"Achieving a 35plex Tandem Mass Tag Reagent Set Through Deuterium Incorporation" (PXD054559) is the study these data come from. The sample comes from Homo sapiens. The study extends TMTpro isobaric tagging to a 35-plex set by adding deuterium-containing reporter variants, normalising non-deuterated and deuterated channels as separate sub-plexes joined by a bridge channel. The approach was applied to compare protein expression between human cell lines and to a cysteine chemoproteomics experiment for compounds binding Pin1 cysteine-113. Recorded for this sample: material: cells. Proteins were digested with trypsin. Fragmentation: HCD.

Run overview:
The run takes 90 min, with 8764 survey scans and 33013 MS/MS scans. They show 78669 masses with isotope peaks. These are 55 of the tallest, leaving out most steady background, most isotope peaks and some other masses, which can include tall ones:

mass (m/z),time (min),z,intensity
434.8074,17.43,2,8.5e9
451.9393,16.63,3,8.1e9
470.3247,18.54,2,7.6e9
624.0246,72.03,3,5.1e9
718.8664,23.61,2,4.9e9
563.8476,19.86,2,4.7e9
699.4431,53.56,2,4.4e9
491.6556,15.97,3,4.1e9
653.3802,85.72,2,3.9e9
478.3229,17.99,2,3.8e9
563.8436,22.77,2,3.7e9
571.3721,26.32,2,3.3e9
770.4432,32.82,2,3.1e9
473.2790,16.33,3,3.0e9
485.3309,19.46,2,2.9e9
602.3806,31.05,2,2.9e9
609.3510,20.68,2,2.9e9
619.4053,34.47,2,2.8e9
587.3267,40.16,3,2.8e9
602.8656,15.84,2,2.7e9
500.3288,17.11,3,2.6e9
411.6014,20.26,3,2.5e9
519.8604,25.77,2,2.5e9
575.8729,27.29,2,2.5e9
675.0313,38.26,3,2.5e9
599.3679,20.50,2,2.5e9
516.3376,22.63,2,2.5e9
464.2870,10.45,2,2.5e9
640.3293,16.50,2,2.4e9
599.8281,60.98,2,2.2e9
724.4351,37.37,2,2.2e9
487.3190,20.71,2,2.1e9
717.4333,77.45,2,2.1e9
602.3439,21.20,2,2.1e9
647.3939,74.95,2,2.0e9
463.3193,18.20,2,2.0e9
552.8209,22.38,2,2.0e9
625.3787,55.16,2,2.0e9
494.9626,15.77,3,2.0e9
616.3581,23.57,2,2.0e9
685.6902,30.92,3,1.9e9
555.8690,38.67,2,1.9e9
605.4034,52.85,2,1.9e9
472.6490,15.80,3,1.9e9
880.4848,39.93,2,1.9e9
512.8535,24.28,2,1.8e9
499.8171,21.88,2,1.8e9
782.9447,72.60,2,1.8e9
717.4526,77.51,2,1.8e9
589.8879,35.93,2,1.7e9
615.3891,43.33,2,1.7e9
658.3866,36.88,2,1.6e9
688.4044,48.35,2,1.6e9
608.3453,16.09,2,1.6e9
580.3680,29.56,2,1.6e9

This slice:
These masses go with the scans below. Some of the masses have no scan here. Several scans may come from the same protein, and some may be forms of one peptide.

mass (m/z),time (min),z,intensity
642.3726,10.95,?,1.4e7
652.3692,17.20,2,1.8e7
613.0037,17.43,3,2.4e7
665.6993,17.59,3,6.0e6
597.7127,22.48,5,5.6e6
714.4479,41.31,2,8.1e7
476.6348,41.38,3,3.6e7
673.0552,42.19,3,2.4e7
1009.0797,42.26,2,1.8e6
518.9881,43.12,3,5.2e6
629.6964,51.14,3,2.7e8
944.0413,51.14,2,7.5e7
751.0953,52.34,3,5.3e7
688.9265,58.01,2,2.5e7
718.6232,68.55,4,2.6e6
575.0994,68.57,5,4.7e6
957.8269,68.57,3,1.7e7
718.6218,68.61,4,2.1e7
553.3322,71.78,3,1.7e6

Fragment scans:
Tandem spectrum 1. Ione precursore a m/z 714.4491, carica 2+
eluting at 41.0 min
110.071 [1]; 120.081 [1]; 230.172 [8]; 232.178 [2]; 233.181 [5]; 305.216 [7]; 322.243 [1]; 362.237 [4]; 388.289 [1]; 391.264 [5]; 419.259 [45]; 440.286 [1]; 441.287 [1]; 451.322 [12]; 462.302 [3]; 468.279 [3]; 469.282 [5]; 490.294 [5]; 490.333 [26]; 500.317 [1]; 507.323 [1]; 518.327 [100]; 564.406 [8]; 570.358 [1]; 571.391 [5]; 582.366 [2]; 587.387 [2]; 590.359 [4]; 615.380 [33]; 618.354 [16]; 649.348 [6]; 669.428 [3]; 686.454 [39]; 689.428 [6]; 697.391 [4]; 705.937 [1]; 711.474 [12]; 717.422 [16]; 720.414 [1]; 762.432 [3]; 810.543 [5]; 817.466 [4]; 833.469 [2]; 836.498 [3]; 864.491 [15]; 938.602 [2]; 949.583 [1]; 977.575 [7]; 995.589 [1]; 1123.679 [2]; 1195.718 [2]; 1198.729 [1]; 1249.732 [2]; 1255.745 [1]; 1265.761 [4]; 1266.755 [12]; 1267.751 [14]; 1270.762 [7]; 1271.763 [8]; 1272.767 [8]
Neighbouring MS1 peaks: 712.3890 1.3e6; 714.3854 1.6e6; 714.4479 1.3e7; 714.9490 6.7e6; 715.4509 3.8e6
Ions assigned:
120.081 imm(F)
305.216 intact tag
362.237 b1
451.322 y1
462.302 a2
490.294 b2
564.406 y2
590.359 a3
618.354 b3
689.428 a4
705.937 p-NH3(2+)
711.474 y3
717.422 b4
810.543 y4
836.498 a5
864.491 b5
938.602 y5
949.583 a6
977.575 b6
Candidates: {"[+304.2071]-GQQVFLK[+304.2071]": "confident"}
From: Cytoplasmic aconitate hydratase (ACO1, P21399) (or a close relative)

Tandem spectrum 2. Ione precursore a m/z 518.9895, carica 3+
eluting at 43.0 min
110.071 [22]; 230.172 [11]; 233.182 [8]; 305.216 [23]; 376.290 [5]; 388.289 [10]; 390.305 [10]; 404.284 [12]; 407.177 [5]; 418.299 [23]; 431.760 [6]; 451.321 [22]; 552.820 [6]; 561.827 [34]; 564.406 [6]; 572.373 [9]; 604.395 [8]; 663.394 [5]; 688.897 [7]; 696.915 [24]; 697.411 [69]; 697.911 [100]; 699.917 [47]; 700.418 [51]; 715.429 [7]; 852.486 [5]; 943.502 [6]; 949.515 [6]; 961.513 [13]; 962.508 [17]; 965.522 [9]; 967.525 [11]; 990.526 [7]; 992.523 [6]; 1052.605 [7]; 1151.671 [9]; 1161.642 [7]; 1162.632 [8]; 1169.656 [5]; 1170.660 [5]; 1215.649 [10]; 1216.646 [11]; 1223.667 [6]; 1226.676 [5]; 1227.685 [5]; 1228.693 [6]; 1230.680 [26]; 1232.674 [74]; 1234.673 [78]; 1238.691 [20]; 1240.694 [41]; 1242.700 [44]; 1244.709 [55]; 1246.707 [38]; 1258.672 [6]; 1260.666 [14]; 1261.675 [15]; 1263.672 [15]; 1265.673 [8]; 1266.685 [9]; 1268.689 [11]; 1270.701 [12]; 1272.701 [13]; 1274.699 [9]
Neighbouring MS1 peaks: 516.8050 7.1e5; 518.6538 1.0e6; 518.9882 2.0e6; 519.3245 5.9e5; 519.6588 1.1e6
Ions assigned:
110.071 imm(H)
305.216 intact tag
376.290 a1
404.284 b1
451.321 y1
552.820 b7(2+)
604.395 b3
697.411 y3-H2O
715.429 y3
852.486 y4
1052.605 y6
1151.671 y7
Candidates: {"[+304.2071]-VVTVHLEK[+304.2071] with a sodium ion in place of a proton (+21.982 Da) (unlocalised)": "possible"}
From: Nuclear migration protein nudC (NUDC, Q9Y266), if the peptide is right

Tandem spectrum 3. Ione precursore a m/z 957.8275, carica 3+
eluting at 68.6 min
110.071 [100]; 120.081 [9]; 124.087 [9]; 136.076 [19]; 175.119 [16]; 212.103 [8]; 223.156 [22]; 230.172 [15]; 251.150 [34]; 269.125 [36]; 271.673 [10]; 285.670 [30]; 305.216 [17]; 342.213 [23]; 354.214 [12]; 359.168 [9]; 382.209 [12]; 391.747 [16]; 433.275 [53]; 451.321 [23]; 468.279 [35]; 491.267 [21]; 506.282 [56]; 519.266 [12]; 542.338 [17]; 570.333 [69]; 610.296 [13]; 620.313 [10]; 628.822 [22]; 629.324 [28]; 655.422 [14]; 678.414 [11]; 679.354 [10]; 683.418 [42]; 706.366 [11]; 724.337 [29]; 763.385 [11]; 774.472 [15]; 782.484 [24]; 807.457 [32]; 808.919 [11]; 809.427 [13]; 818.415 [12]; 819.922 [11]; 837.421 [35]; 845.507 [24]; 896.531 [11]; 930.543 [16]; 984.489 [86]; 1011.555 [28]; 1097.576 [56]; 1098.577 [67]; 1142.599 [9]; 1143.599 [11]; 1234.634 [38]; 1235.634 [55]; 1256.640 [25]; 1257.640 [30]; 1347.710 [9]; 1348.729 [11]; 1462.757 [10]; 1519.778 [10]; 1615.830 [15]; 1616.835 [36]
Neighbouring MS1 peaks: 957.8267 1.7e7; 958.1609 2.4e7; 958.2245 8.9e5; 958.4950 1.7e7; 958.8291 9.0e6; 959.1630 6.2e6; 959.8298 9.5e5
Ions assigned:
110.071 imm(H)
120.081 imm(F)
136.076 imm(Y)
175.119 y1
212.103 internal NP
223.156 internal HI-CO
251.150 internal HI
269.125 internal NPG
285.670 b2(2+)
305.216 intact tag
342.213 b3(2+)
359.168 y3-NH3
382.209 internal PGNL
391.747 b4(2+)
433.275 b1
506.282 b6(2+)
519.266 internal PGNLH
542.338 a2
570.333 b2
610.296 y5
620.313 b8-NH3(2+)
628.822 b8(2+)
629.324 b8(2+) 13C
655.422 a3
683.418 b3
724.337 y6
782.484 b4
837.421 y7
896.531 b5
984.489 y8
1011.555 b6
1097.576 y9
1098.577 y9 13C
1142.599 b7
1143.599 b7 13C
1234.634 y10
1235.634 y10 13C
1256.640 b8
1257.640 b8 13C
1347.710 y11
1615.830 y14
Candidates: {"[+304.2071]-QHIVNDMNPGNLHLFINAYNSR": "confident"}
From: Protein NDRG1 (NDRG1, Q92597)

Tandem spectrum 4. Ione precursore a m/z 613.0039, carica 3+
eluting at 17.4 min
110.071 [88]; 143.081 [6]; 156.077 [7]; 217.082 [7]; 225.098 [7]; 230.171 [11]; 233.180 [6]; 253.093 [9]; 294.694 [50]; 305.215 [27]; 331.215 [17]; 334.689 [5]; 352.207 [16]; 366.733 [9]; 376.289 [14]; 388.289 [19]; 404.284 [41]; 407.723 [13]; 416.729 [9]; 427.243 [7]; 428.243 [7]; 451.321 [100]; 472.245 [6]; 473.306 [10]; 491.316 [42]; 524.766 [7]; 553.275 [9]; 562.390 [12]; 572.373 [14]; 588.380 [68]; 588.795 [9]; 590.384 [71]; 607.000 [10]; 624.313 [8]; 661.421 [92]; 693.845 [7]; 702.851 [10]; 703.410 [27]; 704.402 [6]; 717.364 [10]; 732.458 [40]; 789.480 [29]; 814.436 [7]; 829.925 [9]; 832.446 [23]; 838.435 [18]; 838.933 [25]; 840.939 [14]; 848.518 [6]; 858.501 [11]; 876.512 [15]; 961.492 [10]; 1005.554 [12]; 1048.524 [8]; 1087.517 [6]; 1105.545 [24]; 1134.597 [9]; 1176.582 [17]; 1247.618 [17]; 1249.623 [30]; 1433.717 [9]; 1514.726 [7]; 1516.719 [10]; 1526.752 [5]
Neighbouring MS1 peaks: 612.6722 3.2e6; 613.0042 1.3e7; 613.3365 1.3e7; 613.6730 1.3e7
Ions assigned:
110.071 imm(H)
143.081 internal AA
217.082 internal SE
225.098 internal DH-CO
253.093 internal DH
294.694 y2(2+)
305.215 intact tag
352.207 y3(2+)
376.289 a1
404.284 b1
407.723 y4-H2O(2+)
416.729 y4(2+)
451.321 y1
472.245 y5-H2O(2+)
473.306 b2-H2O
491.316 b2
524.766 y6(2+)
553.275 y7(2+)
562.390 a3
572.373 b3-H2O
588.380 y2
588.795 y8(2+)
590.384 b3
607.000 p-H2O(3+)
624.313 y9(2+)
661.421 b4
693.845 b11(2+)
703.410 y3
717.364 y11(2+)
732.458 b5
789.480 b6
814.436 y4-H2O
832.446 y4
848.518 a7
858.501 b7-H2O
876.512 b7
961.492 y5
1005.554 b8
1048.524 y6
1105.545 y7
1134.597 b9
1176.582 y8
1247.618 y9
1249.623 b10
1433.717 y11
Candidates: {"[+304.2071]-VSVAAGSEEDHK[+304.2071]": "confident"}
From: DNA-directed RNA polymerase I subunit RPA49 (POLR1E, Q9GZS1)

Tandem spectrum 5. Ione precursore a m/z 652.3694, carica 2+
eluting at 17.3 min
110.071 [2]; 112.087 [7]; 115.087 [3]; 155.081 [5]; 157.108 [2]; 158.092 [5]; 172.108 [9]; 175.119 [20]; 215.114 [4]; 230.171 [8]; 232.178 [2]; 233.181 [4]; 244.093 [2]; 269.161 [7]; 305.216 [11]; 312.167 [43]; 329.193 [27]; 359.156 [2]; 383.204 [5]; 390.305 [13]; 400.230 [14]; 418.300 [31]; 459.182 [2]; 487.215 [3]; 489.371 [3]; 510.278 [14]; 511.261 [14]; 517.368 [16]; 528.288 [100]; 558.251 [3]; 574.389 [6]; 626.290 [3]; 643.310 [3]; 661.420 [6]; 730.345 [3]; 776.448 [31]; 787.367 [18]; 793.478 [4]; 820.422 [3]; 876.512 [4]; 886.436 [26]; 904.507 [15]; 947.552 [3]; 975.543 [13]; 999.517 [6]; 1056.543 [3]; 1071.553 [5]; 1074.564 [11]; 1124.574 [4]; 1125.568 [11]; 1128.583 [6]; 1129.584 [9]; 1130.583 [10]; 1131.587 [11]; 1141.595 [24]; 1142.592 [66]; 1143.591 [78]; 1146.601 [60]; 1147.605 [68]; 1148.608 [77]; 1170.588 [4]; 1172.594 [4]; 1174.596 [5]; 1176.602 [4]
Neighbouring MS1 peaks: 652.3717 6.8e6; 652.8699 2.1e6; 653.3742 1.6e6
Ions assigned:
112.087 imm(R-NH3)
155.081 internal PG
157.108 y1-H2O
158.092 y1-NH3
175.119 y1
215.114 y2-NH3
244.093 internal DQ
305.216 intact tag
312.167 y3-NH3
329.193 y3
359.156 internal VGSD
383.204 y4-NH3
390.305 a1
400.230 y4
418.300 b1
489.371 a2
511.261 y5-NH3
517.368 b2
528.288 y5
574.389 b3
626.290 y6-NH3
643.310 y6
661.420 b4
730.345 y7
776.448 b5
787.367 y8
876.512 a6
886.436 y9
904.507 b6
947.552 a7
975.543 b7
Candidates: {"[+304.2071]-LVGSDQAPGR": "confident"}
From: Rab-like protein 6 (RABL6, Q3YEC7)

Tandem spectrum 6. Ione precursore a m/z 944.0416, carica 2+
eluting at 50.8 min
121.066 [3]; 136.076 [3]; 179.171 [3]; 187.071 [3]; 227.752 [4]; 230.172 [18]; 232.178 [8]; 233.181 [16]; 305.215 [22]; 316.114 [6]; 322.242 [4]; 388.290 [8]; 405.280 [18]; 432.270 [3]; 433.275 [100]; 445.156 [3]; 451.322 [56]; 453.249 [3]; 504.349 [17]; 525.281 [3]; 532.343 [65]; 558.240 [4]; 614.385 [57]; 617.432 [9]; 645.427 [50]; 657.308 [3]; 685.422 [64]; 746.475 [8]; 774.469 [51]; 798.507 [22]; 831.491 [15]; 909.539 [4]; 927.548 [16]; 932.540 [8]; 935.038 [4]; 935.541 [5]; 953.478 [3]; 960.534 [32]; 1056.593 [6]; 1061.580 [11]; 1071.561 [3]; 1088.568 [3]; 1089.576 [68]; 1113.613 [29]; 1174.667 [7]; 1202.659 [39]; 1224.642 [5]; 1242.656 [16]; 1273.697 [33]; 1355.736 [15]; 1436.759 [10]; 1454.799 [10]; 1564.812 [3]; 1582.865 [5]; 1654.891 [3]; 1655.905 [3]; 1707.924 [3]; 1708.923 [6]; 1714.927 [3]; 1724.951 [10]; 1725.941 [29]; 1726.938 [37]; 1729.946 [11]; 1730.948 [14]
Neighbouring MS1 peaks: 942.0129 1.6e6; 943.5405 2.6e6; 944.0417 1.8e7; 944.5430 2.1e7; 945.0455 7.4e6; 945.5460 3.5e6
Ions assigned:
136.076 imm(Y)
187.071 internal EG
305.215 intact tag
316.114 internal EGE
405.280 a1
433.275 b1
445.156 internal EGEE
451.322 y1
504.349 a2
532.343 b2
614.385 y2
617.432 a3
645.427 b3
685.422 y3
746.475 a4
774.469 b4
798.507 y4
831.491 b5
909.539 y5-H2O
927.548 y5
932.540 a6
935.038 p-H2O(2+)
935.541 p-H2O(2+) 13C
960.534 b6
1056.593 y6
1061.580 a7
1071.561 b7-H2O
1089.576 b7
1113.613 y7
1174.667 a8
1202.659 b8
1224.642 y8-H2O
1242.656 y8
1273.697 b9
1355.736 y9
1436.759 b10
1454.799 y10
Candidates: {"[+304.2071]-QVLEGEEIAYK[+304.2071]": "confident"}
From: Lamin-B2 (LMNB2, Q03252)

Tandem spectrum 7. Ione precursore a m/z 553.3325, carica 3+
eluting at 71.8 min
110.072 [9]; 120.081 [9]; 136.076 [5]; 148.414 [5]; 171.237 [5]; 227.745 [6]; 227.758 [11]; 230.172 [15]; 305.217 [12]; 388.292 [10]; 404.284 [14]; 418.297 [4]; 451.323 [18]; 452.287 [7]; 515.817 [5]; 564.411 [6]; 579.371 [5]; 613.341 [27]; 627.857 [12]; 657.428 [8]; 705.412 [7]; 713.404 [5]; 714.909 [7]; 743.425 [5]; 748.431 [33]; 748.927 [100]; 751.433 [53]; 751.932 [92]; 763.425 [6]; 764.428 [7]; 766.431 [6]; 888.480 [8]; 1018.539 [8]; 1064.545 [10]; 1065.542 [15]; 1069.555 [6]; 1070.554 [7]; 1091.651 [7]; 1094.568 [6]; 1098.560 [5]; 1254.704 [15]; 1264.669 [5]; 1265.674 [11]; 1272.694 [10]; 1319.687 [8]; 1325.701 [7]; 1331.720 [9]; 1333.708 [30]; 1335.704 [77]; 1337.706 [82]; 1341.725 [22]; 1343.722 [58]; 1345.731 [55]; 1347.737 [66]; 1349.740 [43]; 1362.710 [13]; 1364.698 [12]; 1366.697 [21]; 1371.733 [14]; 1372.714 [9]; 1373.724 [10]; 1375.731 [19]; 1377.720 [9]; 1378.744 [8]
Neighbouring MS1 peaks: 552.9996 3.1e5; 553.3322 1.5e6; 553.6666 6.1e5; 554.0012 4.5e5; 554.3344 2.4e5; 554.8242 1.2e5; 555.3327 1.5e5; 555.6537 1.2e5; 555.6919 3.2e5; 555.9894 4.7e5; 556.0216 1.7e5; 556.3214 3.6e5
Ions assigned: no ion series assigned
Candidates: not identified

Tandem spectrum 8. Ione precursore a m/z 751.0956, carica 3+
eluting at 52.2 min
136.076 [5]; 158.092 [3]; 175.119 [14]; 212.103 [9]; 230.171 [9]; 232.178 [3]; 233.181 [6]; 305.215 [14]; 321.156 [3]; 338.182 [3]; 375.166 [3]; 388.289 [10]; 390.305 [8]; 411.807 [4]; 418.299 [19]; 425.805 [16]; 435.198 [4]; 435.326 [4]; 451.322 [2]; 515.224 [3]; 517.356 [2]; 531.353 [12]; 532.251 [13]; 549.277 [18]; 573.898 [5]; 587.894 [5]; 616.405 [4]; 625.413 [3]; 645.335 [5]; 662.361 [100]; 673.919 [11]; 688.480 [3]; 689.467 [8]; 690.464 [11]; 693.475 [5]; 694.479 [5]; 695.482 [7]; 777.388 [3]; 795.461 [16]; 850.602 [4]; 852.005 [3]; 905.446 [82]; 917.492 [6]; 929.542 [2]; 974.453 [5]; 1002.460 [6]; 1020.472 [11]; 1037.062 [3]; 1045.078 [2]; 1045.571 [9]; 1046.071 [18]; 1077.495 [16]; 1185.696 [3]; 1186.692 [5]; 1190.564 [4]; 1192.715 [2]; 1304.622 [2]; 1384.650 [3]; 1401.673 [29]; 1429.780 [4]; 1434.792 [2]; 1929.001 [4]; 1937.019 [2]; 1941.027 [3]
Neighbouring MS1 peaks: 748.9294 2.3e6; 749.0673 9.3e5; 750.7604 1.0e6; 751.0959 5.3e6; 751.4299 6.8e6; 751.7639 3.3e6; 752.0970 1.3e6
Ions assigned:
136.076 imm(Y)
158.092 y1-NH3
175.119 y1
212.103 internal PN
305.215 intact tag
321.156 y2-NH3
338.182 y2
375.166 internal PNY
390.305 a1
418.299 b1
425.805 b2(2+)
435.198 y3-NH3
531.353 b4(2+)
532.251 y4-NH3
549.277 y4
587.894 b5(2+)
616.405 b6(2+)
645.335 y5-NH3
662.361 y5
673.919 b7(2+)
777.388 y6
795.461 b10(2+)
850.602 b2
852.005 b11(2+)
905.446 y8
917.492 y14(2+)
1002.460 y9-H2O
1020.472 y9
1077.495 y10
1304.622 y12
1384.650 y13-NH3
1401.673 y13
Candidates: {"[+304.2071]-LK[+304.2071]PNLGN[+0.9840]GADLPNYR": "confident"}
From: Nuclear migration protein nudC (NUDC, Q9Y266)

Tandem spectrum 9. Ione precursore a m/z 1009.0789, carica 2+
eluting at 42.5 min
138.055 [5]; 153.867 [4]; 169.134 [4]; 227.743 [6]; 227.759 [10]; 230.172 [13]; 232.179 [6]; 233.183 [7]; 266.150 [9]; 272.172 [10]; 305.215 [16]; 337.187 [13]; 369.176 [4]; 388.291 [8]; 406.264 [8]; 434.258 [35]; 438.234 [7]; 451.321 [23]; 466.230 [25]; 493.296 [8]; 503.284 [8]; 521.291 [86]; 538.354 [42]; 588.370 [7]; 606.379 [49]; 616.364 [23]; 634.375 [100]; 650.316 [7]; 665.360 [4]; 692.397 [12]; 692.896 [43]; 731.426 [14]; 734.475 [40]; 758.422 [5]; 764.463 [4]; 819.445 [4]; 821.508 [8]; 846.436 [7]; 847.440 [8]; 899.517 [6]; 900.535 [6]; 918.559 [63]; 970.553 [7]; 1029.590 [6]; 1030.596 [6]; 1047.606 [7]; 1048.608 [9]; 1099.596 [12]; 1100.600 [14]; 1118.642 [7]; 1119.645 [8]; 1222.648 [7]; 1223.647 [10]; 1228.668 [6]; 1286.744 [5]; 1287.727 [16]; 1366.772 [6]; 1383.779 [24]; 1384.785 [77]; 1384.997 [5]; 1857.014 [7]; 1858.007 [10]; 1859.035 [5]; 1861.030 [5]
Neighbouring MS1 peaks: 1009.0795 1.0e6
Ions assigned:
266.150 internal PPA
305.215 intact tag
337.187 internal PPAA
369.176 internal PAAE
406.264 a1
434.258 b1
451.321 y1
466.230 internal PPAAE
493.296 a2
503.284 b2-H2O
521.291 b2
538.354 y2
606.379 a3
616.364 b3-H2O
634.375 b3
692.397 y11(2+)
731.426 b4
734.475 y4
821.508 y5
899.517 b6
918.559 y6
970.553 b7
1029.590 y7-H2O
1030.596 y7-H2O 13C
1047.606 y7
1048.608 y7 13C
1099.596 b8
1100.600 b8 13C
1118.642 y8
1119.645 y8 13C
1286.744 y10
1383.779 y11
Candidates: {"[+304.2071]-ESLPPAAEPSPVSK[+304.2071]": "confident"}
From: p21-activated protein kinase-interacting protein 1 (PAK1IP1, Q9NWT1)

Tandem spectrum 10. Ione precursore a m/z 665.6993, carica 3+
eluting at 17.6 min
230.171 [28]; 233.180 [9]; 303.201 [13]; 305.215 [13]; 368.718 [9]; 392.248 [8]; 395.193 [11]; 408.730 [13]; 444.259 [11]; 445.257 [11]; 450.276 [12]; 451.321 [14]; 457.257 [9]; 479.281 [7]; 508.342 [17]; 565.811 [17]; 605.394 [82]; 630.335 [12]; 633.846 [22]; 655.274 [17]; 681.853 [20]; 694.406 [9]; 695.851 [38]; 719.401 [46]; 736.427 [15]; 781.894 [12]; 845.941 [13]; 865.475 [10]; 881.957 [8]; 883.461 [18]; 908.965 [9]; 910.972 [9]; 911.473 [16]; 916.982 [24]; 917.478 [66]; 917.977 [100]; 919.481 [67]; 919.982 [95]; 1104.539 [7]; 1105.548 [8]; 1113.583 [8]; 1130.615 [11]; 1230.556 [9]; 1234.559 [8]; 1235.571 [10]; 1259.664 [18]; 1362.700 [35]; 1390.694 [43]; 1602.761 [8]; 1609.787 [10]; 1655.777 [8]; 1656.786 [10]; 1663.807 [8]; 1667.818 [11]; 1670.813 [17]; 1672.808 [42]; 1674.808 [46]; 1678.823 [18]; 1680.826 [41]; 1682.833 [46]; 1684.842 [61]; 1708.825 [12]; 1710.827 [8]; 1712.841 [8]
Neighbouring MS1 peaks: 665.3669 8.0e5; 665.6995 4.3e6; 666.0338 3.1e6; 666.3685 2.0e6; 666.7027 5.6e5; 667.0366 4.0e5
Ions assigned:
303.201 y3(2+)
305.215 intact tag
368.718 b4(2+)
392.248 b1
395.193 internal PPAE
408.730 b5-NH3(2+)
451.321 y1
457.257 b6-NH3(2+)
479.281 b2
508.342 y2
565.811 b8(2+)
605.394 y3
630.335 y9(2+)
655.274 internal PPAEME
695.851 b10(2+)
719.401 b4-NH3
736.427 b4
865.475 y5
1113.583 b8-NH3
1130.615 b8
1259.664 y9
1362.700 a10
1390.694 b10
Candidates: {"[+304.2071]-SSTRPPAEMEPGK[+304.2071]": "confident"}
From: Rab-like protein 6 (RABL6, Q3YEC7)

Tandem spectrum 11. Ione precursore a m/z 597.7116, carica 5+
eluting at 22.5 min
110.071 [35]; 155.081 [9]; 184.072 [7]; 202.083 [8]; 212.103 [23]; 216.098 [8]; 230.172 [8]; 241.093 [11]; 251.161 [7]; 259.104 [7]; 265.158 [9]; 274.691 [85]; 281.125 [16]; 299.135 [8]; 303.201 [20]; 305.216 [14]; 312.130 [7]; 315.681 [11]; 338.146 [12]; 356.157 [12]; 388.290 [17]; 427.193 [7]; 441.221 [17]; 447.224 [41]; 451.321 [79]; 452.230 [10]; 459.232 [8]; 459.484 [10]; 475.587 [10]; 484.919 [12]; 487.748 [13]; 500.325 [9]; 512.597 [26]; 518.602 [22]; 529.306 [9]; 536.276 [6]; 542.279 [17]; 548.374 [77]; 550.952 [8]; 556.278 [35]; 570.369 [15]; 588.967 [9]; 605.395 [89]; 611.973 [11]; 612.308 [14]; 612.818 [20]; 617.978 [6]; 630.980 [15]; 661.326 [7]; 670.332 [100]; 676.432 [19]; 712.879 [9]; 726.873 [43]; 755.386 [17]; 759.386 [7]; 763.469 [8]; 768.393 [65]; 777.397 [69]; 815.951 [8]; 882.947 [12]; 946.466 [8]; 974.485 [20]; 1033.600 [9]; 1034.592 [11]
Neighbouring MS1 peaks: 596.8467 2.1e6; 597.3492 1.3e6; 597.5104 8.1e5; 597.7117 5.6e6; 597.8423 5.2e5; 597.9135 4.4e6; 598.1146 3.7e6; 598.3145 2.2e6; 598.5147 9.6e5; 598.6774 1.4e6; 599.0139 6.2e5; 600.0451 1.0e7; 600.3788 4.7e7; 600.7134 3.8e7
Ions assigned:
110.071 imm(H)
155.081 internal GP
184.072 internal NS-H2O
202.083 internal NS
212.103 internal PN
216.098 internal SGA
241.093 internal NSG-H2O
259.104 internal NSG
265.158 b2(2+)
274.691 y2(2+)
281.125 internal PNS-H2O
299.135 internal PNS
303.201 y3(2+)
305.216 intact tag
315.681 b3(2+)
356.157 internal PNSG
427.193 internal PNSGA
447.224 b10(3+)
451.321 y1
452.230 b6(2+)
484.919 b11(3+)
487.748 b7(2+)
518.602 b12(3+)
529.306 b2
548.374 y2
550.952 b13(3+)
556.278 b8(2+)
588.967 b14(3+)
605.395 y3
612.818 b9(2+)
617.978 b15(3+)
661.326 b10-H2O(2+)
670.332 b10(2+)
676.432 y4
726.873 b11(2+)
763.469 y5
768.393 b12-H2O(2+)
777.397 b12(2+)
882.947 b14(2+)
946.466 b16-NH3(2+)
974.485 b7
Candidates: {"[+304.2071]-SHTSEGAHLDITPNSGAAGNSAGPK[+304.2071]": "confident"}
From: Protein NDRG1 (NDRG1, Q92597)

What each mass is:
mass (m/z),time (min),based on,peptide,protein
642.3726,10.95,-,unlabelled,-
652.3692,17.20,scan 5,[+304.2071]-LVGSDQAPGR,RABL6
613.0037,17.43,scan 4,[+304.2071]-VSVAAGSEEDHK[+304.2071],POLR1E
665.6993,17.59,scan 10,[+304.2071]-SSTRPPAEMEPGK[+304.2071],RABL6
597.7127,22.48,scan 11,[+304.2071]-SHTSEGAHLDITPNSGAAGNSAGPK[+304.2071],NDRG1
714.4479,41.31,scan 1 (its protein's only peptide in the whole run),[+304.2071]-GQQVFLK[+304.2071],ACO1 (or a close relative) (rests on one peptide)
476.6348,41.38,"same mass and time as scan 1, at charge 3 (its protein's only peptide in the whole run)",[+304.2071]-GQQVFLK[+304.2071],ACO1 (or a close relative) (rests on one peptide)
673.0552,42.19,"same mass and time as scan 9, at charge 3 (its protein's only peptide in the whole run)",[+304.2071]-ESLPPAAEPSPVSK[+304.2071],PAK1IP1 (rests on one peptide)
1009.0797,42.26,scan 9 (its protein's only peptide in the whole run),[+304.2071]-ESLPPAAEPSPVSK[+304.2071],PAK1IP1 (rests on one peptide)
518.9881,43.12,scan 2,"[+304.2071]-VVTVHLEK[+304.2071] plus a sodium ion in place of a proton (+21.982 Da), site not determined (only a guess)","NUDC, if the peptide is right"
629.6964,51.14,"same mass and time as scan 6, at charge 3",[+304.2071]-QVLEGEEIAYK[+304.2071],LMNB2
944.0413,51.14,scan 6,[+304.2071]-QVLEGEEIAYK[+304.2071],LMNB2
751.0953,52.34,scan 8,[+304.2071]-LK[+304.2071]PNLGN[+0.9840]GADLPNYR,NUDC
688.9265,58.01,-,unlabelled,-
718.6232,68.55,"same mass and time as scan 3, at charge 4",[+304.2071]-QHIVNDMNPGNLHLFINAYNSR,NDRG1
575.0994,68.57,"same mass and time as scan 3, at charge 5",[+304.2071]-QHIVNDMNPGNLHLFINAYNSR,NDRG1
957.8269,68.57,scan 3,[+304.2071]-QHIVNDMNPGNLHLFINAYNSR,NDRG1
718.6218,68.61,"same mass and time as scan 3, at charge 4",[+304.2071]-QHIVNDMNPGNLHLFINAYNSR,NDRG1
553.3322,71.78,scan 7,unlabelled,-

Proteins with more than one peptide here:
- Scans 3 and 11: 2 peptides of Protein NDRG1 (NDRG1, Q92597). These scans cover residues 213-234 and 364-388 of its 394 residues.
- Scans 5 and 10: 2 peptides of Rab-like protein 6 (RABL6, Q3YEC7). These scans cover residues 8-17 and 534-546 of its 729 residues.